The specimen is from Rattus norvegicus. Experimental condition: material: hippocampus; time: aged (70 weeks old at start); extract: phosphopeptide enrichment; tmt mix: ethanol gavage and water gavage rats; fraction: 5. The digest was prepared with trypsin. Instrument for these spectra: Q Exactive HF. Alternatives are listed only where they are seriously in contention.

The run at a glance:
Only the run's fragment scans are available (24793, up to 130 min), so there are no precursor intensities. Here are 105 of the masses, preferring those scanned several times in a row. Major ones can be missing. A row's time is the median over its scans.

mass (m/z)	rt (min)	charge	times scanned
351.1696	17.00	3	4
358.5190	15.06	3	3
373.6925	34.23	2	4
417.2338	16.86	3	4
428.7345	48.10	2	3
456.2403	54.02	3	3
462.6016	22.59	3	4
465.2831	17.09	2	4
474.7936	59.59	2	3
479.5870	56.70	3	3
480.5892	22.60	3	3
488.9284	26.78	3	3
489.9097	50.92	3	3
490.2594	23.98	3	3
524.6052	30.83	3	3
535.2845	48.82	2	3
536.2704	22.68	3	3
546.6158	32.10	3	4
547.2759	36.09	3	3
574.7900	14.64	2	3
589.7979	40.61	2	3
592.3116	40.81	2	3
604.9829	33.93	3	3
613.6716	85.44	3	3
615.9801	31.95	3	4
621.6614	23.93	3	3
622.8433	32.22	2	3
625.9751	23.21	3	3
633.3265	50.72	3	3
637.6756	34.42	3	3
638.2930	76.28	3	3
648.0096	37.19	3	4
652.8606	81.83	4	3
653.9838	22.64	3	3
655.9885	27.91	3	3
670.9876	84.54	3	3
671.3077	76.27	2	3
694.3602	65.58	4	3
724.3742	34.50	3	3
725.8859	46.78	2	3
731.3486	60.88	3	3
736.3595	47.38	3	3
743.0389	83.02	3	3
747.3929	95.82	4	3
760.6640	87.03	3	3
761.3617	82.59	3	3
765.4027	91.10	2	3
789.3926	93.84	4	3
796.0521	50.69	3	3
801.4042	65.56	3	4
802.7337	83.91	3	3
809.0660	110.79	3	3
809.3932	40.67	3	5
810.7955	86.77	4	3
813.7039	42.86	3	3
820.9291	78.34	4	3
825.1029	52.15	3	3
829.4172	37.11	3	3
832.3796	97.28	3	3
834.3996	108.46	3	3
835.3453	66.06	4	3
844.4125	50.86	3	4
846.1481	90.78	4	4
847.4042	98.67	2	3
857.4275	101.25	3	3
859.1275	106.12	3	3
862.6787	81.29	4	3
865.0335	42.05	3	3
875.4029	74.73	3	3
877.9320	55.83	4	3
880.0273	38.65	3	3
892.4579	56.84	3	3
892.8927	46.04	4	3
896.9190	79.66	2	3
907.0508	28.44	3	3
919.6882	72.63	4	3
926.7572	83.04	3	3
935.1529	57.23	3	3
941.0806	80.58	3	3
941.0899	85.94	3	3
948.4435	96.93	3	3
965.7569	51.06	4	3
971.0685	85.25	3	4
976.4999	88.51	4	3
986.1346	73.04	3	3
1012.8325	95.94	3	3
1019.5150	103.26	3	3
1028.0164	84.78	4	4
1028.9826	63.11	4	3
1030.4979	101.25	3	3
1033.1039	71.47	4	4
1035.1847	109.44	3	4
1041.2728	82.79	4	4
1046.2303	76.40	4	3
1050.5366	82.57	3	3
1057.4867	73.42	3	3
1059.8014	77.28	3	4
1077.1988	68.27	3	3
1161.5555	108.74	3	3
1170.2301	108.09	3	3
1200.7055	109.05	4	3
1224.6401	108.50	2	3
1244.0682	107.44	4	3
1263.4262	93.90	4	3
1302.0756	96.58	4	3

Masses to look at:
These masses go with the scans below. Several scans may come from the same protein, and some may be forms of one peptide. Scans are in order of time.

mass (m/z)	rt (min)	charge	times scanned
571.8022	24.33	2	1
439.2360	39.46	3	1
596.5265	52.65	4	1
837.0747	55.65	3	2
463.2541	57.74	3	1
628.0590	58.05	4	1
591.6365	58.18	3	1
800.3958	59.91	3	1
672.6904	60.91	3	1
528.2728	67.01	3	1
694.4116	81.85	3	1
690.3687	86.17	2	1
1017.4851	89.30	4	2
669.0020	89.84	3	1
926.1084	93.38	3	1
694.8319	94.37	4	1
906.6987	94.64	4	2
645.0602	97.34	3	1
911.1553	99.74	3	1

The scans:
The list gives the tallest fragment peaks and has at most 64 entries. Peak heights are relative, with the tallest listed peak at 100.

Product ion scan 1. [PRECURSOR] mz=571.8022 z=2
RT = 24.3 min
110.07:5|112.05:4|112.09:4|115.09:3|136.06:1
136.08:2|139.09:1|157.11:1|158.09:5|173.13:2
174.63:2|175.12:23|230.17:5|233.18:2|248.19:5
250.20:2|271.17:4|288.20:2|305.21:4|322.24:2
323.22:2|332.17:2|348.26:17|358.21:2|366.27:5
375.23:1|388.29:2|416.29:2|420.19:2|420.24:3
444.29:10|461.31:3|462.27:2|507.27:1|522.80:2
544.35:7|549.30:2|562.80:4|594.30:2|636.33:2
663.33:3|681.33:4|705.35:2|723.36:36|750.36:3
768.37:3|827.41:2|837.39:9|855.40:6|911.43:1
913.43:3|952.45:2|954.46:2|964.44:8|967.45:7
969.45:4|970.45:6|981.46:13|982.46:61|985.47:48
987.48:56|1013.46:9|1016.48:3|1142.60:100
Interpreted peaks: 112.09 (R-NH3 immonium) | 157.11 (y1-H2O) | 158.09 (y1-NH3) | 175.12 (y1) | 271.17 (y2-NH3) | 288.20 (y2) | 305.21 (tag ion) | 358.21 (y3-NH3) | 375.23 (y3) | 420.24 (b1) | 462.27 (y4) | 507.27 (b2) | 549.30 (y5) | 562.80 (parent-H2O(2+)) | 594.30 (b3) | 636.33 (y6) | 663.33 (b4-H2O) | 681.33 (b4) | 705.35 (y7-H2O) | 723.36 (y7) | 750.36 (b5-H2O) | 768.37 (b5) | 827.41 (a6) | 837.39 (b6-H2O) | 855.40 (b6) | 1142.60 (parent)
First choice: [TMTpro]-DSSSSSLR (prob. 99%)

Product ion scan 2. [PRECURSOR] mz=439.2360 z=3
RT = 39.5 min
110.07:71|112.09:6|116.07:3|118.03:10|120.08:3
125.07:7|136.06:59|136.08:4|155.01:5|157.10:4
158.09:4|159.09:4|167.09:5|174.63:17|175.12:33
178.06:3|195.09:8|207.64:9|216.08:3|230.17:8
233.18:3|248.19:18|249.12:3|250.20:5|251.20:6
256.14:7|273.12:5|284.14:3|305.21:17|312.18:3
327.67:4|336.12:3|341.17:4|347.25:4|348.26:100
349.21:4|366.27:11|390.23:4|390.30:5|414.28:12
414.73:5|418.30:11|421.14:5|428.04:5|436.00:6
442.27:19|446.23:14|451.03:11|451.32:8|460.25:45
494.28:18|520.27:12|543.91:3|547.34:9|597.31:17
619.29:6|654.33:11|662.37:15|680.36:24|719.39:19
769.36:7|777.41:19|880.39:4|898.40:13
Interpreted peaks: 110.07 (H immonium) | 112.09 (R-NH3 immonium) | 158.09 (y1-NH3) | 175.12 (y1) | 273.12 (y2-NH3) | 305.21 (tag ion) | 327.67 (y6(2+)) | 390.30 (a1) | 418.30 (b1) | 460.25 (y4) | 547.34 (b2) | 597.31 (y5) | 654.33 (y6) | 662.37 (b3) | 719.39 (b4) | 769.36 (y7) | 880.39 (y8-H2O) | 898.40 (y8)
First choice: [TMTpro]-LEN[Deamidated]GHGLDR (prob. 99%)

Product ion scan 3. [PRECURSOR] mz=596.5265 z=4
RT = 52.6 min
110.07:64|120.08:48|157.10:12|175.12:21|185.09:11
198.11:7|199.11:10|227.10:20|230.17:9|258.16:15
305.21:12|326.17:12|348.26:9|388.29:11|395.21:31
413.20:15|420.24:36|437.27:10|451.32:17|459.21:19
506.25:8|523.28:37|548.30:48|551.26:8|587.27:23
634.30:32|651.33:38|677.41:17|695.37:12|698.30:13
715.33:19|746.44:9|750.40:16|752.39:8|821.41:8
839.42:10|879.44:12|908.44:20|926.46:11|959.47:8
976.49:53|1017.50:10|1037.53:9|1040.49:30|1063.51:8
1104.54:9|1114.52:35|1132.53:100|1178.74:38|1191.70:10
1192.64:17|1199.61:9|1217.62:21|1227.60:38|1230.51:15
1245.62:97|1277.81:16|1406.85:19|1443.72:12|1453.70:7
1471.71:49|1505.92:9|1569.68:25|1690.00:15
Interpreted peaks: 110.07 (H immonium) | 120.08 (F immonium) | 175.12 (y1) | 199.11 (int. PE-CO) | 227.10 (int. PE) | 258.16 (y2-CH4SO) | 305.21 (tag ion) | 326.17 (int. PEV) | 395.21 (y3-CH4SO) | 420.24 (b1) | 459.21 (y3) | 523.28 (y4-CH4SO) | 548.30 (b2) | 587.27 (y4) | 651.33 (y5-CH4SO) | 695.37 (b3) | 698.30 (y5-NH3) | 715.33 (y5) | 750.40 (y6-CH4SO) | 752.39 (b4) | 821.41 (b5-H2O) | 839.42 (b5) | 879.44 (y7-CH4SO) | 908.44 (b6-H2O) | 926.46 (b6) | 976.49 (y8-CH4SO) | 1040.49 (y8) | 1063.51 (b7) | 1132.53 (b8-H3PO4) | 1230.51 (b8) | 1245.62 (b9-H3PO4) | 1471.71 (b11-H3PO4) | 1569.68 (b11)
First choice: [TMTpro]-DQFGSSHS[Phospho]LPEVQQHM[Oxidation]R (prob. 90%) / [TMTpro]-DQFGSS[Phospho]HSLPEVQQHM[Oxidation]R (prob. 10%)

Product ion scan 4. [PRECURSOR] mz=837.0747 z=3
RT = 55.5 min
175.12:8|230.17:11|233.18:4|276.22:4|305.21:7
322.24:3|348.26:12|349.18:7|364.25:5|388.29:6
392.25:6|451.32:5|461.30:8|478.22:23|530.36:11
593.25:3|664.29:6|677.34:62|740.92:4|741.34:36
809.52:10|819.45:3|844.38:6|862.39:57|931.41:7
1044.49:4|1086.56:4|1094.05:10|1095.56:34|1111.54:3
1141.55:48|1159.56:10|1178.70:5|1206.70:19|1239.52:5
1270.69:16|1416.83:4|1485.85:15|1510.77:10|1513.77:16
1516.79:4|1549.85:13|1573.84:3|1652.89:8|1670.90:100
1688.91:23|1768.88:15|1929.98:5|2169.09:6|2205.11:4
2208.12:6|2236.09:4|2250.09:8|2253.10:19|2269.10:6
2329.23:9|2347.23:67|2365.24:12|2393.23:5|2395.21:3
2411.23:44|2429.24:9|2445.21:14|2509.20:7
Interpreted peaks: 175.12 (y1) | 305.21 (tag ion) | 349.18 (y3) | 364.25 (a1) | 392.25 (b1) | 478.22 (y4) | 530.36 (int. PK[TMTpro]) | 593.25 (y5) | 664.29 (y6) | 677.34 (b4-CH4SO) | 740.92 (b8(2+)) | 741.34 (b4) | 844.38 (y8-H2O) | 862.39 (y8) | 931.41 (y9-H3PO4) | 1044.49 (y10-H3PO4) | 1141.55 (y11-H3PO4) | 1206.70 (b6-CH4SO) | 1239.52 (y11) | 1270.69 (b6) | 1416.83 (b8-CH4SO) | 1549.85 (b9-H3PO4) | 1573.84 (y12-H3PO4) | 1670.90 (y13-H3PO4) | 1768.88 (y13) | 2509.20 (parent)
First choice: [TMTpro]-SM[Oxidation]SDPK[TMTpro]PLS[Phospho]PTADESSR (prob. 99%)

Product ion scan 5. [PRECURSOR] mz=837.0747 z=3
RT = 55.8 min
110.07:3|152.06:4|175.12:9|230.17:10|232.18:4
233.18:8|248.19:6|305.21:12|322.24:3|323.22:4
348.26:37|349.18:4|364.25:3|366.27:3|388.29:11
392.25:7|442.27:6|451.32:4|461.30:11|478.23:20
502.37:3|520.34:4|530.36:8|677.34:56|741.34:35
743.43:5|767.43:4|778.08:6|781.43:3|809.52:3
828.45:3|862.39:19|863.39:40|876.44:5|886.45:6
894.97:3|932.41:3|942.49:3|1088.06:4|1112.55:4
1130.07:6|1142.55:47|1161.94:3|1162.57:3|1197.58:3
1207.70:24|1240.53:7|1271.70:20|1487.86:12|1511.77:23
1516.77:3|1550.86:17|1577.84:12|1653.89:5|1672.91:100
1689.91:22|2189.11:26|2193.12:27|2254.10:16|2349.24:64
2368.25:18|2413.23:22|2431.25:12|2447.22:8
The same precursor as scan 4 and at about the same time. Shared peaks include that scan's b1, b4, y1, y3, y4 and y8.
Interpreted peaks: 175.12 (y1) | 305.21 (tag ion) | 349.18 (y3) | 364.25 (a1) | 392.25 (b1) | 478.23 (y4) | 677.34 (b4-CH4SO) | 741.34 (b4) | 862.39 (y8) | 876.44 (y13-NH3(2+))
First choice: [TMTpro]-SM[Oxidation]SDPK[TMTpro]PLS[Phospho]PTADESSR (prob. 90%)

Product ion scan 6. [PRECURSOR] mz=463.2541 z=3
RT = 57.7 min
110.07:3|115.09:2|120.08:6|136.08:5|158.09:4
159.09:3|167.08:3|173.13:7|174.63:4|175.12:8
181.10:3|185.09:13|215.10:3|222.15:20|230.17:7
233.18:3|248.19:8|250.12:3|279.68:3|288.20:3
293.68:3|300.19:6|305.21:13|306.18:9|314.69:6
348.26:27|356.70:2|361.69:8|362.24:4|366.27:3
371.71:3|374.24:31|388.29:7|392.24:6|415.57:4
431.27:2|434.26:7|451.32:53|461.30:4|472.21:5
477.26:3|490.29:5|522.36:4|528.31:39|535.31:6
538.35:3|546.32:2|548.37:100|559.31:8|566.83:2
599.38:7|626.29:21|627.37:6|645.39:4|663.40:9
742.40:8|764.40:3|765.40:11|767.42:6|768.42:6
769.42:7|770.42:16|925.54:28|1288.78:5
Interpreted peaks: 305.21 (tag ion) | 451.32 (y1) | 472.21 (b1) | 528.31 (b3-H3PO4) | 548.37 (y2) | 626.29 (b3) | 627.37 (b4-H3PO4) | 645.39 (y3-H2O) | 663.40 (y3) | 742.40 (b5-H3PO4)
First choice: [TMTpro]-S[Phospho]PGVDPK[TMTpro] (prob. 85%)

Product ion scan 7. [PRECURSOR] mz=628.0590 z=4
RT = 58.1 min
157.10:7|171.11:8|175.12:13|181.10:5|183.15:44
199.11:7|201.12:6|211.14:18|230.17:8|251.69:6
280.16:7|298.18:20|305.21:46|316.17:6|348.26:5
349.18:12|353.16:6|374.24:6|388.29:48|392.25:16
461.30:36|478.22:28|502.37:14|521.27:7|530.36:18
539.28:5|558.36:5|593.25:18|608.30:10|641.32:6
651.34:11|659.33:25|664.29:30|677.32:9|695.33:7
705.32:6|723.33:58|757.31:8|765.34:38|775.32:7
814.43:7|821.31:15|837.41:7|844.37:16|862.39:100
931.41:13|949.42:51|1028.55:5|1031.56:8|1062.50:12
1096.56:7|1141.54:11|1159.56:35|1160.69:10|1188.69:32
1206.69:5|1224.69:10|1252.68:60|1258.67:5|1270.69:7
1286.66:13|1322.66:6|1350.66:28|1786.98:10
The same neutral mass as scan 4, at another charge, but 3 min later. A modification may sit on another residue here, which would move the fragments between the two sites. Recurring here: scan 4's b1, y1, y3, y4, y5, y6 and y8.
Interpreted peaks: 171.11 (int. PT-CO) | 175.12 (y1) | 181.10 (int. PT-H2O) | 183.15 (int. PL-CO) | 199.11 (int. PT) | 201.12 (int. LS) | 211.14 (int. PL) | 280.16 (int. PLS-H2O) | 298.18 (int. PLS) | 305.21 (tag ion) | 349.18 (y3) | 392.25 (b1) | 478.22 (y4) | 502.37 (int. PK[TMTpro]-CO) | 521.27 (b2-H2O) | 530.36 (int. PK[TMTpro]) | 539.28 (b2) | 593.25 (y5) | 608.30 (b3-H3PO4) | 664.29 (y6) | 723.33 (b4-H3PO4) | 757.31 (b4-CH4SO) | 765.34 (y7) | 821.31 (b4) | 844.37 (y8-H2O) | 862.39 (y8) | 931.41 (y9-H2O) | 949.42 (y9) | 1062.50 (y10) | 1141.54 (y11-H2O) | 1159.56 (y11) | 1252.68 (b6-H3PO4) | 1286.66 (b6-CH4SO) | 1322.66 (a6) | 1350.66 (b6)
First choice: [TMTpro]-SM[Oxidation]S[Phospho]DPK[TMTpro]PLSPTADESSR (prob. 99%)

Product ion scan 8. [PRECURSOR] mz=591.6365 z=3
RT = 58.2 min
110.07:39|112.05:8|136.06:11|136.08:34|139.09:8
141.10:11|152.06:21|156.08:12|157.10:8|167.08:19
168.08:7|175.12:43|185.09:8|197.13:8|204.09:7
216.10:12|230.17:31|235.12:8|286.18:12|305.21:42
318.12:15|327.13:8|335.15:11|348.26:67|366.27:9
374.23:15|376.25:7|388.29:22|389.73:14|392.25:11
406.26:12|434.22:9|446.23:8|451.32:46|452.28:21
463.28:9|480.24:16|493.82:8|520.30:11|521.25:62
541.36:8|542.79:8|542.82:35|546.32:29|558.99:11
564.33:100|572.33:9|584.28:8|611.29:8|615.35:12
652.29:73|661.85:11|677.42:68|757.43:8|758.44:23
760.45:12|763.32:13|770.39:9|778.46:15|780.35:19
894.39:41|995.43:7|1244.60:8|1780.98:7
Interpreted peaks: 168.08 (y2(2+)) | 175.12 (y1) | 216.10 (int. TN) | 305.21 (tag ion) | 318.12 (y2-NH3) | 335.15 (y2) | 406.26 (b1) | 434.22 (y3) | 463.28 (b2) | 521.25 (y4) | 546.32 (b3-H2O) | 564.33 (b3) | 652.29 (y5) | 677.42 (b4) | 760.45 (b5-H2O) | 763.32 (y6-NH3) | 778.46 (b5) | 780.35 (y6) | 894.39 (y7) | 995.43 (y8)
First choice: [TMTpro]-TGTLTTNQMSVC[Carbamidomethyl]R (prob. 99%)

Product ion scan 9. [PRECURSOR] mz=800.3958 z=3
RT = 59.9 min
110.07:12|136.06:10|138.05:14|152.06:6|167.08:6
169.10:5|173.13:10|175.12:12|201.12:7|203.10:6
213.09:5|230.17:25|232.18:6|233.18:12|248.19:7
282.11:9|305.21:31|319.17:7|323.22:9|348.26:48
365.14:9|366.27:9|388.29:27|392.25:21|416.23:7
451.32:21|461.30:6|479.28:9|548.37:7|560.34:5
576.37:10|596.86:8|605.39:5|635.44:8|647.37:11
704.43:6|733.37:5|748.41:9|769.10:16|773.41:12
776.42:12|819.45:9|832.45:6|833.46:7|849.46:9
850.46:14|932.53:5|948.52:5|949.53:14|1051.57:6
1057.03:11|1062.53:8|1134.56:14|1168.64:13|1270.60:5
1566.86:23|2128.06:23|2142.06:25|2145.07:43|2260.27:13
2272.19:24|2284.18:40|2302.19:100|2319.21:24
Interpreted peaks: 175.12 (y1) | 305.21 (tag ion) | 319.17 (y3) | 392.25 (b1) | 548.37 (a3) | 576.37 (b3) | 704.43 (b4) | 819.45 (b5) | 832.45 (b10(2+)) | 1134.56 (b8) | 1566.86 (b9)
First choice: [TMTpro]-SALQDEADK[TMTpro]PY[Phospho]SSGSR (prob. 70%) / [TMTpro]-SALQDEADK[TMTpro]PYSS[Phospho]GSR (prob. 15%) / [TMTpro]-SALQDEADK[TMTpro]PYS[Phospho]SGSR (prob. 5%)

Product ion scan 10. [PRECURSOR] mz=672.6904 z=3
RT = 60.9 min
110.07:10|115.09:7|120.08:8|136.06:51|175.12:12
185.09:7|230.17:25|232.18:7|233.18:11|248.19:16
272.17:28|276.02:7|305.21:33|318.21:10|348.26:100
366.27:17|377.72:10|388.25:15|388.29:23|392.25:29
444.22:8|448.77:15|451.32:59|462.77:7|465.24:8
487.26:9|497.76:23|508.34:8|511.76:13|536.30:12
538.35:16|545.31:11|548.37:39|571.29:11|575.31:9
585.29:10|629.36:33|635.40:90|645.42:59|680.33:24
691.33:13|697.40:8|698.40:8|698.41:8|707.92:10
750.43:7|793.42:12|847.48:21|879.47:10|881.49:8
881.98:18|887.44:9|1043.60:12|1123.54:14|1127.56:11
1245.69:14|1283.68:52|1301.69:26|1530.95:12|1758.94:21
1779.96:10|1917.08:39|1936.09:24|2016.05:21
Interpreted peaks: 110.07 (H immonium) | 120.08 (F immonium) | 305.21 (tag ion) | 318.21 (y3(2+)) | 377.72 (b4-H3PO4(2+)) | 392.25 (b1) | 451.32 (y1) | 462.77 (b6-H3PO4(2+)) | 511.76 (b6(2+)) | 536.30 (b7-H3PO4(2+)) | 538.35 (y2) | 545.31 (y7-H2O(2+)) | 585.29 (b7(2+)) | 635.40 (y3) | 691.33 (b9(2+)) | 750.43 (y4) | 847.48 (y5) | 1283.68 (b9-H3PO4) | 2016.05 (parent)
First choice: [TMTpro]-SRS[Phospho]HGIFPDPSK[TMTpro] (prob. 95%)

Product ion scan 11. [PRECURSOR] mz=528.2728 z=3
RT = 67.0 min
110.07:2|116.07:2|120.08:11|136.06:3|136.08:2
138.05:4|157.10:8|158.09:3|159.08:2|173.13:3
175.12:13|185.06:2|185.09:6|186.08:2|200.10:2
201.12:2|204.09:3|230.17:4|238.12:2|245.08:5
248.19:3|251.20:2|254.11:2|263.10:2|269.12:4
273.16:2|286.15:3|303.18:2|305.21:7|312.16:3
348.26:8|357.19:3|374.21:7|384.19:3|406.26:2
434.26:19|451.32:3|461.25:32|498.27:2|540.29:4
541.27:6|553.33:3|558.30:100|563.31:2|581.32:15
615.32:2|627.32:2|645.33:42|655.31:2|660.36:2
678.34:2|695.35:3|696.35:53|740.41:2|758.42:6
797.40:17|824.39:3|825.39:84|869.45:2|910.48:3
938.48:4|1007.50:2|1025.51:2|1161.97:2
Interpreted peaks: 120.08 (F immonium) | 157.10 (int. SP-CO) | 158.09 (y1-NH3) | 159.08 (int. SA) | 173.13 (int. LS-CO) | 175.12 (y1) | 185.09 (int. SP) | 200.10 (int. AQ) | 201.12 (int. LS) | 245.08 (int. DE) | 263.10 (int. FD) | 286.15 (y2-NH3) | 303.18 (y2) | 305.21 (tag ion) | 357.19 (y3-NH3) | 374.21 (y3) | 384.19 (int. PSAQ) | 406.26 (a1) | 434.26 (b1) | 461.25 (y4) | 540.29 (y5-H2O) | 541.27 (y5-NH3) | 553.33 (a2) | 558.30 (y5) | 563.31 (b2-H2O) | 581.32 (b2) | 627.32 (y6-H2O) | 645.33 (y6) | 678.34 (b3-H2O) | 696.35 (b3) | 740.41 (y7-H2O) | 758.42 (y7) | 797.40 (a4) | 825.39 (b4) | 869.45 (y8-H2O) | 910.48 (a5) | 938.48 (b5) | 1007.50 (b6-H2O) | 1025.51 (b6)
First choice: [TMTpro]-EFDELSPSAQR (prob. 99%)

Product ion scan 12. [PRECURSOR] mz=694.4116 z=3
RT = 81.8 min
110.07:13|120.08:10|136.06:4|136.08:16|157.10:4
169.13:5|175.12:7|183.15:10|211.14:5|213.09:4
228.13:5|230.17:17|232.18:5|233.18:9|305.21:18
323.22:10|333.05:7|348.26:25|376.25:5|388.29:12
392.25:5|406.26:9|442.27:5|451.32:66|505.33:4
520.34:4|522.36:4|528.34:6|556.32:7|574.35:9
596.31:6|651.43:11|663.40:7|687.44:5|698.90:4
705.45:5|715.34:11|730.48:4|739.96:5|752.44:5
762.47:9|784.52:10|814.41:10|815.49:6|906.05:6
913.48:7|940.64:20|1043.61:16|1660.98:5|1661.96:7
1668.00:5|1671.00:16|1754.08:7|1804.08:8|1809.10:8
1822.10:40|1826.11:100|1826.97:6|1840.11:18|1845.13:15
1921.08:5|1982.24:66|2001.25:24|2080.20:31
Interpreted peaks: 305.21 (tag ion) | 406.26 (b1) | 451.32 (y1) | 505.33 (b2) | 528.34 (y4(2+)) | 574.35 (b3-H3PO4) | 687.44 (b4-H3PO4) | 705.45 (y7(2+)) | 739.96 (y8-H3PO4(2+)) | 815.49 (b5-H3PO4) | 913.48 (b5) | 940.64 (y3) | 1043.61 (b7-H3PO4)
First choice: [TMTpro]-TVS[Phospho]LQIDGK[TMTpro]K[TMTpro] (prob. 99%)

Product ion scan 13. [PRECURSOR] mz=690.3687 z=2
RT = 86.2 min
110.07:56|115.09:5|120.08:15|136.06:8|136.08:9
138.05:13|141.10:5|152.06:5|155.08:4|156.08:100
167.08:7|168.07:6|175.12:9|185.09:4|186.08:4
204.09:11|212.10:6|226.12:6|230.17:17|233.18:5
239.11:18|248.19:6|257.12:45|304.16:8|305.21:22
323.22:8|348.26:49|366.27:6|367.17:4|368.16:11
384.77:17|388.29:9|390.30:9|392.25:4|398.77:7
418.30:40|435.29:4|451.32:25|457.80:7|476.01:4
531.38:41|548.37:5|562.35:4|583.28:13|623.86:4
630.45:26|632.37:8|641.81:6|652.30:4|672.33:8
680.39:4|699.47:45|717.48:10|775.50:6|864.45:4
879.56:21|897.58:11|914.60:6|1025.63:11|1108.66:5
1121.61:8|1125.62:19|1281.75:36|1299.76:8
Interpreted peaks: 110.07 (H immonium) | 156.08 (y1) | 239.11 (y2-H2O) | 257.12 (y2) | 305.21 (tag ion) | 367.17 (y3-H2O) | 368.16 (y3-NH3) | 390.30 (a1) | 418.30 (b1) | 531.38 (b2) | 583.28 (y5) | 630.45 (b3) | 652.30 (y6-H3PO4) | 699.47 (b4-H3PO4) | 864.45 (y8-H3PO4) | 897.58 (b6-H3PO4) | 1025.63 (b7-H3PO4)
First choice: [TMTpro]-LLVS[Phospho]PTQTH (prob. 95%)

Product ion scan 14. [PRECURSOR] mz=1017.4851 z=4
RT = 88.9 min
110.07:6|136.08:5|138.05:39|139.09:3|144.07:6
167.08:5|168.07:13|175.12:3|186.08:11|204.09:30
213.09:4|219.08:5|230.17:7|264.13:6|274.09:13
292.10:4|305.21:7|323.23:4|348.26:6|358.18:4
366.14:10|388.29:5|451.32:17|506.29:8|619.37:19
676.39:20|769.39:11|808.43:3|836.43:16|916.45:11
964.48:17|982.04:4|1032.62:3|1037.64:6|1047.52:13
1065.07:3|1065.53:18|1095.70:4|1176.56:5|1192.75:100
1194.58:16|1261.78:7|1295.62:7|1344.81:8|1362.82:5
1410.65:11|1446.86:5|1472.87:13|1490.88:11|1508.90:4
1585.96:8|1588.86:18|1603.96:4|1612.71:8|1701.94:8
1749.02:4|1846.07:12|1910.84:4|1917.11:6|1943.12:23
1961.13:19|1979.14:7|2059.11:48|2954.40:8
Interpreted peaks: 136.08 (Y immonium) | 305.21 (tag ion) | 358.18 (int. PPY) | 451.32 (y1) | 506.29 (b3) | 619.37 (b4) | 676.39 (b5) | 808.43 (a6) | 836.43 (b6) | 964.48 (b7) | 1047.52 (b8-H2O) | 1065.53 (b8) | 1095.70 (y4) | 1176.56 (b9-H2O) | 1192.75 (y5) | 1194.58 (b9) | 1261.78 (y6-H3PO4) | 1295.62 (b10) | 1362.82 (y7-H3PO4) | 1410.65 (b11) | 1490.88 (y9-H3PO4) | 1588.86 (y9) | 1603.96 (y10-H3PO4) | 1612.71 (b13) | 1701.94 (y10) | 1910.84 (b16-H3PO4) | 1961.13 (y13-H3PO4) | 2059.11 (y13)
First choice: [TMTpro]-GGSLGC[Carbamidomethyl]QTETDSDTQS[Phospho]PPYLGATS[Phospho]PPK[TMTpro]DK[TMTpro] (prob. 85%) / [TMTpro]-GGSLGC[Carbamidomethyl]QTETDSDT[Phospho]QSPPYLGATS[Phospho]PPK[TMTpro]DK[TMTpro] (prob. 10%)

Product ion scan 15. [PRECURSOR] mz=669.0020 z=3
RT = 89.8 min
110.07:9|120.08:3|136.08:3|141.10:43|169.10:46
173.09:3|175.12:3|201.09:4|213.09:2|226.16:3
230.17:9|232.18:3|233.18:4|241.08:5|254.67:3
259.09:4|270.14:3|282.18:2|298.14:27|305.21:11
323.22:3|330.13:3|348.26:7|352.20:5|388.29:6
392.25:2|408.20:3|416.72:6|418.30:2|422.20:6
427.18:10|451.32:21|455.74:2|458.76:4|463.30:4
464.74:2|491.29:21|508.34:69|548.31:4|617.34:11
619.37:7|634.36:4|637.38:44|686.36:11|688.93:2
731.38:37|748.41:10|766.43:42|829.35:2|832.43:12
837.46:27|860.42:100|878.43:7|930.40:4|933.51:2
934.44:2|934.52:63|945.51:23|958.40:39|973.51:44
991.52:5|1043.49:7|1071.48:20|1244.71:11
Interpreted peaks: 141.10 (int. PA-CO) | 169.10 (int. PA) | 173.09 (int. AE-CO) | 201.09 (int. AE) | 226.16 (y1(2+)) | 241.08 (int. EE-H2O) | 254.67 (y2(2+)) | 259.09 (int. EE) | 282.18 (int. LPA) | 298.14 (int. PAE) | 305.21 (tag ion) | 330.13 (int. AEE) | 427.18 (int. PAEE) | 451.32 (y1) | 458.76 (y6-H2O(2+)) | 463.30 (a1) | 491.29 (b1) | 508.34 (y2) | 548.31 (b2) | 617.34 (b3-H3PO4) | 619.37 (y3-H2O) | 637.38 (y3) | 731.38 (b4-H3PO4) | 748.41 (y4-H2O) | 766.43 (y4) | 829.35 (b4) | 837.46 (y5) | 860.42 (b5-H3PO4) | 930.40 (a5) | 934.52 (y6) | 958.40 (b5) | 973.51 (b6-H3PO4) | 1043.49 (a6) | 1071.48 (b6)
First choice: [TMTpro]-WGS[Phospho]NELPAEEGK[TMTpro] (prob. 99%)

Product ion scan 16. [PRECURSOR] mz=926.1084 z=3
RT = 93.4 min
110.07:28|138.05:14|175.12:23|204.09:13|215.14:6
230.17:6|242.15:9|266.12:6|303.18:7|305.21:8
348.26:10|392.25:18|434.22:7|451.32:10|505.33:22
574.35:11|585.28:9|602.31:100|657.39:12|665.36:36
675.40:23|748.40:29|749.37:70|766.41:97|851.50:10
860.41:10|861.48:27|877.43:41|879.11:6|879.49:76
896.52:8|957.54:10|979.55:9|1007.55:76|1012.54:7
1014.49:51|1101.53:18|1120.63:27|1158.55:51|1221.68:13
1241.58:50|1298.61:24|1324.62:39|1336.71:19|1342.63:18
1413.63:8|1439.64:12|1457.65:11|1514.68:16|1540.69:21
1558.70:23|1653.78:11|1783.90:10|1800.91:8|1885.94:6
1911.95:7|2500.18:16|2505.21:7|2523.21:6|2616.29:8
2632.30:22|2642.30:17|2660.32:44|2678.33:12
Interpreted peaks: 110.07 (H immonium) | 175.12 (y1) | 215.14 (int. TL) | 242.15 (int. LQ) | 266.12 (int. HQ) | 303.18 (y2) | 305.21 (tag ion) | 392.25 (b1) | 434.22 (y3) | 505.33 (b2) | 585.28 (y5-NH3) | 602.31 (y5) | 665.36 (b3) | 748.40 (b4-H2O) | 749.37 (y6) | 766.41 (b4) | 851.50 (a5) | 860.41 (y7-NH3) | 861.48 (b5-H2O) | 877.43 (y7) | 879.49 (b5) | 979.55 (a6) | 1007.55 (b6) | 1014.49 (y8) | 1101.53 (y9) | 1120.63 (b7) | 1158.55 (y10) | 1221.68 (b8) | 1241.58 (y11-H3PO4) | 1336.71 (b9) | 1342.63 (y12-H3PO4) | 1457.65 (y13-H3PO4) | 1558.70 (y14-H3PO4)
First choice: [TMTpro]-SIC[Carbamidomethyl]TLQITDTT[Phospho]GSHQFPAMQR (prob. 90%) / [TMTpro]-SIC[Carbamidomethyl]TLQITDT[Phospho]TGSHQFPAMQR (prob. 5%)

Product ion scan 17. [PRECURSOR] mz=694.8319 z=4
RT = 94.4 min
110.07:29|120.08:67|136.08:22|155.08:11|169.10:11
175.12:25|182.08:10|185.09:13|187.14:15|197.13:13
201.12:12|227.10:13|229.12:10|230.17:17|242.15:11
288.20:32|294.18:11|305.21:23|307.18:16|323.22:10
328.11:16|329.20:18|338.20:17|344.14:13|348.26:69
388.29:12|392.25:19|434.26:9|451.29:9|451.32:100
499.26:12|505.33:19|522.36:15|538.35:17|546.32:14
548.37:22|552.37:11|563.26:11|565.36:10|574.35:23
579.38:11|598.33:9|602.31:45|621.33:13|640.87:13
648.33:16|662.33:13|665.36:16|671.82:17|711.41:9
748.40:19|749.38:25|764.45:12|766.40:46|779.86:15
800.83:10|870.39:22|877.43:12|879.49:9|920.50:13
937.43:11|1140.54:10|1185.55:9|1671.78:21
Same neutral mass as scan 16, in a different charge state. A modification may sit on another residue here, which would move the fragments between the two sites. Shared peaks include that scan's b2, b3, b4, b5, y1, y5, y6 and y7.
Interpreted peaks: 110.07 (H immonium) | 120.08 (F immonium) | 175.12 (y1) | 305.21 (tag ion) | 392.25 (b1) | 505.33 (b2) | 602.31 (y5) | 665.36 (b3) | 671.82 (y12-H3PO4(2+)) | 748.40 (b4-H2O) | 749.38 (y6) | 766.40 (b4) | 779.86 (y14-H3PO4(2+)) | 877.43 (y7) | 879.49 (b5) | 1140.54 (y10-H3PO4) | 1671.78 (y15-H3PO4)
First choice: [TMTpro]-SIC[Carbamidomethyl]TLQITDTTGS[Phospho]HQFPAMQR (prob. 75%) / [TMTpro]-SIC[Carbamidomethyl]TLQITDTT[Phospho]GSHQFPAMQR (prob. 10%) / [TMTpro]-SIC[Carbamidomethyl]TLQITDT[Phospho]TGSHQFPAMQR (prob. 10%)

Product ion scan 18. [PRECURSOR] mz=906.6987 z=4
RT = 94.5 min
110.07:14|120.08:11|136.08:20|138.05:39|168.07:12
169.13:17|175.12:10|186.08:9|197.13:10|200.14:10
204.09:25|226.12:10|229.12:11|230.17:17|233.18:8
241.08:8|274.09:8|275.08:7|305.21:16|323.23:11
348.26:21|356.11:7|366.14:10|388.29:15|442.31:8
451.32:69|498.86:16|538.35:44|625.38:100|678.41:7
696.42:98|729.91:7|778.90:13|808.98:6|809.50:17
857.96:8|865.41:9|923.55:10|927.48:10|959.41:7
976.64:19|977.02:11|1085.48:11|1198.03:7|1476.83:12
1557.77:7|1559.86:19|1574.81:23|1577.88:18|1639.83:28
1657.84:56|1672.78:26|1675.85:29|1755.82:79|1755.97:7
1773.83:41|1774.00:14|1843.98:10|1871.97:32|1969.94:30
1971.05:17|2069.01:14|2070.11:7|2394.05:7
Interpreted peaks: 169.13 (int. PV-CO) | 197.13 (int. PV) | 229.12 (int. VE) | 275.08 (int. C[Carbamidomethyl]N) | 305.21 (tag ion) | 451.32 (y1) | 538.35 (y2) | 625.38 (y3) | 678.41 (y4-H2O) | 696.42 (y4) | 809.50 (y5) | 923.55 (y6) | 976.64 (b4-H2O) | 1574.81 (b9-H3PO4) | 1672.78 (b9) | 1675.85 (b10-H3PO4) | 1755.82 (b10-H2O) | 1773.83 (b10) | 1871.97 (b12-H3PO4) | 1969.94 (b12) | 1971.05 (b13-H3PO4) | 2069.01 (b13) | 2070.11 (b14-H3PO4)
First choice: [TMTpro]-K[TMTpro]GSIS[Phospho]S[Phospho]TQDTPVVVEEDC[Carbamidomethyl]NLASSK[TMTpro] (prob. 25%) / [TMTpro]-K[TMTpro]GS[Phospho]IS[Phospho]STQDTPVVVEEDC[Carbamidomethyl]NLASSK[TMTpro] (prob. 25%) / [TMTpro]-K[TMTpro]GS[Phospho]ISS[Phospho]TQDTPVVVEEDC[Carbamidomethyl]NLASSK[TMTpro] (prob. 20%) / [TMTpro]-K[TMTpro]GSIS[Phospho]ST[Phospho]QDTPVVVEEDC[Carbamidomethyl]NLASSK[TMTpro] (prob. 10%)

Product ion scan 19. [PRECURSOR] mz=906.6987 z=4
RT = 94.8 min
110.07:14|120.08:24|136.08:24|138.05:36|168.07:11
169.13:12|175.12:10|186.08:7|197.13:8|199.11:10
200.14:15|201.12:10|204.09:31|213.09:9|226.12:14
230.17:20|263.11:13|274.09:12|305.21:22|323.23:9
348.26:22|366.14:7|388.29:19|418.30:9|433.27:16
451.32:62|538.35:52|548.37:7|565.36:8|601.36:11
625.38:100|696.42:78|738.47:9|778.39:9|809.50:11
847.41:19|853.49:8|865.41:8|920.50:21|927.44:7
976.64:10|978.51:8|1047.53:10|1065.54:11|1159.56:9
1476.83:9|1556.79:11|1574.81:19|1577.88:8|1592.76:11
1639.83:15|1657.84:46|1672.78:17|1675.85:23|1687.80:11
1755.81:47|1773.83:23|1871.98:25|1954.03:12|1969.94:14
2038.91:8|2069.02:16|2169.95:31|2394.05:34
Interpreted peaks: 169.13 (int. PV-CO) | 197.13 (int. PV) | 199.11 (int. TP) | 201.12 (int. SI) | 305.21 (tag ion) | 451.32 (y1) | 538.35 (y2) | 625.38 (y3) | 696.42 (y4) | 809.50 (y5) | 927.44 (b11-NH3(2+)) | 976.64 (b4-H2O) | 1574.81 (b9-H3PO4) | 1672.78 (b9) | 1675.85 (b10-H3PO4) | 1755.81 (b10-H2O) | 1773.83 (b10) | 1871.98 (b12-H3PO4) | 1969.94 (b12) | 2069.02 (b13)
First choice: [TMTpro]-K[TMTpro]GSIS[Phospho]S[Phospho]TQDTPVVVEEDC[Carbamidomethyl]NLASSK[TMTpro] (prob. 20%) / [TMTpro]-K[TMTpro]GS[Phospho]IS[Phospho]STQDTPVVVEEDC[Carbamidomethyl]NLASSK[TMTpro] (prob. 20%) / [TMTpro]-K[TMTpro]GS[Phospho]ISS[Phospho]TQDTPVVVEEDC[Carbamidomethyl]NLASSK[TMTpro] (prob. 20%) / [TMTpro]-K[TMTpro]GSIS[Phospho]ST[Phospho]QDTPVVVEEDC[Carbamidomethyl]NLASSK[TMTpro] (prob. 10%)

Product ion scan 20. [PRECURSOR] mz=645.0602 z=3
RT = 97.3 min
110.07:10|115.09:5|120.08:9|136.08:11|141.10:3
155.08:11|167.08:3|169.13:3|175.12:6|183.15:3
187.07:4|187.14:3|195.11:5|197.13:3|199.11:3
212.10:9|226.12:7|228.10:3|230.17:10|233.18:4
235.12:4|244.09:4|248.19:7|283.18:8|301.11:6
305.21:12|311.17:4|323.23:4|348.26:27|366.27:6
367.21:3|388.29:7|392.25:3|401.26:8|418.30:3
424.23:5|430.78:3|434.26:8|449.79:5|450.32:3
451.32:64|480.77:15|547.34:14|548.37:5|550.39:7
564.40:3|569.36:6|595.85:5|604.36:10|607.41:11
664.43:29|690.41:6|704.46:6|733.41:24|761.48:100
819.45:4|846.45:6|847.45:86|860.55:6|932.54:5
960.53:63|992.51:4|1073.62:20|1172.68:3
Interpreted peaks: nothing assigned
First choice: no peptide assigned

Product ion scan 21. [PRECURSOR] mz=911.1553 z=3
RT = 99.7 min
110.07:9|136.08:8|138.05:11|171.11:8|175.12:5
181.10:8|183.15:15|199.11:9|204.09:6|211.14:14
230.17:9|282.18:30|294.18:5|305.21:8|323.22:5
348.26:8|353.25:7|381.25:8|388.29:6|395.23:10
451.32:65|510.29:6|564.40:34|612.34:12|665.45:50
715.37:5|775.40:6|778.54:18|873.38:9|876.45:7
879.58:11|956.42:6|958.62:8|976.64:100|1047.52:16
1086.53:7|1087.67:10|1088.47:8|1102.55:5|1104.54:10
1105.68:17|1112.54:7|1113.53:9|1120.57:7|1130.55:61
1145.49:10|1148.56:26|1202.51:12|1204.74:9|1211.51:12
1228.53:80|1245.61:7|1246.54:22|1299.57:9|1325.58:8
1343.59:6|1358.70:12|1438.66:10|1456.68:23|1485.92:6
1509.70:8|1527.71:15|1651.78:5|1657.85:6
Interpreted peaks: 110.07 (H immonium) | 136.08 (Y immonium) | 171.11 (int. AV) | 181.10 (int. TP-H2O) | 183.15 (int. PL-CO) | 199.11 (int. TP) | 211.14 (int. PL) | 282.18 (int. PLA) | 305.21 (tag ion) | 381.25 (int. PLAV) | 451.32 (y1) | 510.29 (int. PLAVE) | 564.40 (y2) | 612.34 (b3-H3PO4) | 665.45 (y3) | 715.37 (b11-H3PO4(2+)) | 775.40 (b4-H3PO4) | 778.54 (y4) | 873.38 (b4) | 876.45 (b5-H3PO4) | 879.58 (y5) | 956.42 (b5-H2O) | 958.62 (y6-H2O) | 976.64 (y6) | 1047.52 (b7-H3PO4) | 1087.67 (y7-H2O) | 1088.47 (b6) | 1105.68 (y7) | 1145.49 (b7) | 1148.56 (b8-H3PO4) | 1204.74 (y8) | 1228.53 (b8-H2O) | 1245.61 (b9-H3PO4) | 1246.54 (b8) | 1325.58 (b9-H2O) | 1343.59 (b9) | 1358.70 (b10-H3PO4) | 1438.66 (b10-H2O) | 1456.68 (b10) | 1485.92 (y11) | 1509.70 (b11-H2O) | 1527.71 (b11) | 1657.85 (b13-H3PO4)
First choice: [TMTpro]-TS[Phospho]HYTNGTPLAVEPTLTIK[TMTpro] (prob. 98%)

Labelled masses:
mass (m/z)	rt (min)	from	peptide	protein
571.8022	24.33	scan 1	[TMTpro]-DSSSSSLR	Pclo
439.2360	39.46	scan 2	[TMTpro]-LEN[Deamidated]GHGLDR	Pclo
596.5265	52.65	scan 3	[TMTpro]-DQFGSSHS[Phospho]LPEVQQHM[Oxidation]R (site uncertain)	Pclo
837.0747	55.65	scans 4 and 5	[TMTpro]-SM[Oxidation]SDPK[TMTpro]PLS[Phospho]PTADESSR	Pclo
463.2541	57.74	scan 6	[TMTpro]-S[Phospho]PGVDPK[TMTpro]	Pclo
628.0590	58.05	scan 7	[TMTpro]-SM[Oxidation]S[Phospho]DPK[TMTpro]PLSPTADESSR	Pclo
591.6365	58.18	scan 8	[TMTpro]-TGTLTTNQMSVC[Carbamidomethyl]R	Atp2a2 (or a close relative)
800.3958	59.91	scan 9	[TMTpro]-SALQDEADK[TMTpro]PY[Phospho]SSGSR (site uncertain)	Pclo
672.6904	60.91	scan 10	[TMTpro]-SRS[Phospho]HGIFPDPSK[TMTpro]	Pclo
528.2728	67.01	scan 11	[TMTpro]-EFDELSPSAQR	Atp2a2
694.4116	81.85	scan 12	[TMTpro]-TVS[Phospho]LQIDGK[TMTpro]K[TMTpro]	Diras2
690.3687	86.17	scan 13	[TMTpro]-LLVS[Phospho]PTQTH	Pclo
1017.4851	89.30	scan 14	[TMTpro]-GGSLGC[Carbamidomethyl]QTETDSDTQS[Phospho]PPYLGATS[Phospho]PPK[TMTpro]DK[TMTpro] (site uncertain)	Pclo
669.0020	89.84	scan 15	[TMTpro]-WGS[Phospho]NELPAEEGK[TMTpro]	Atp2a2
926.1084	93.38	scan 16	[TMTpro]-SIC[Carbamidomethyl]TLQITDTT[Phospho]GSHQFPAMQR (site uncertain)	Diras2
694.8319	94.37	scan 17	[TMTpro]-SIC[Carbamidomethyl]TLQITDTTGS[Phospho]HQFPAMQR (site uncertain)	Diras2
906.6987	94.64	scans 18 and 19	[TMTpro]-K[TMTpro]GSIS[Phospho]S[Phospho]TQDTPVVVEEDC[Carbamidomethyl]NLASSK[TMTpro] (only a guess)	Pitpnm3, if the peptide is right
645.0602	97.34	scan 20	unassigned	-
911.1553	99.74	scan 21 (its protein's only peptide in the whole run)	[TMTpro]-TS[Phospho]HYTNGTPLAVEPTLTIK[TMTpro]	Nrp2 (rests on one peptide)

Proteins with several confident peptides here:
- Scans 1, 2, 3, 4, 5, 6, 7, 9, 10, 13 and 14: 9 peptides of Protein piccolo (Pclo, Q9JKS6). These scans cover residues 3507-3535, 3624-3640, 4219-4234, 4254-4261, 4336-4352, 4399-4407, 4561-4567, 4799-4810 and 5077-5085 of its 5085 residues.
- Scans 8, 11 and 15: 3 peptides of Sarcoplasmic/endoplasmic reticulum calcium ATPase 2 (Atp2a2, P11507). These scans cover residues 36-47, 353-365 and 656-666 of its 1043 residues. 1 of the peptides could also come from a close relative.
- Scans 12, 16 and 17: 2 peptides of DIRAS family GTPase 2 (Diras2, A0A8I5ZKR8). These scans cover residues 53-73 and 173-182 of its 199 residues.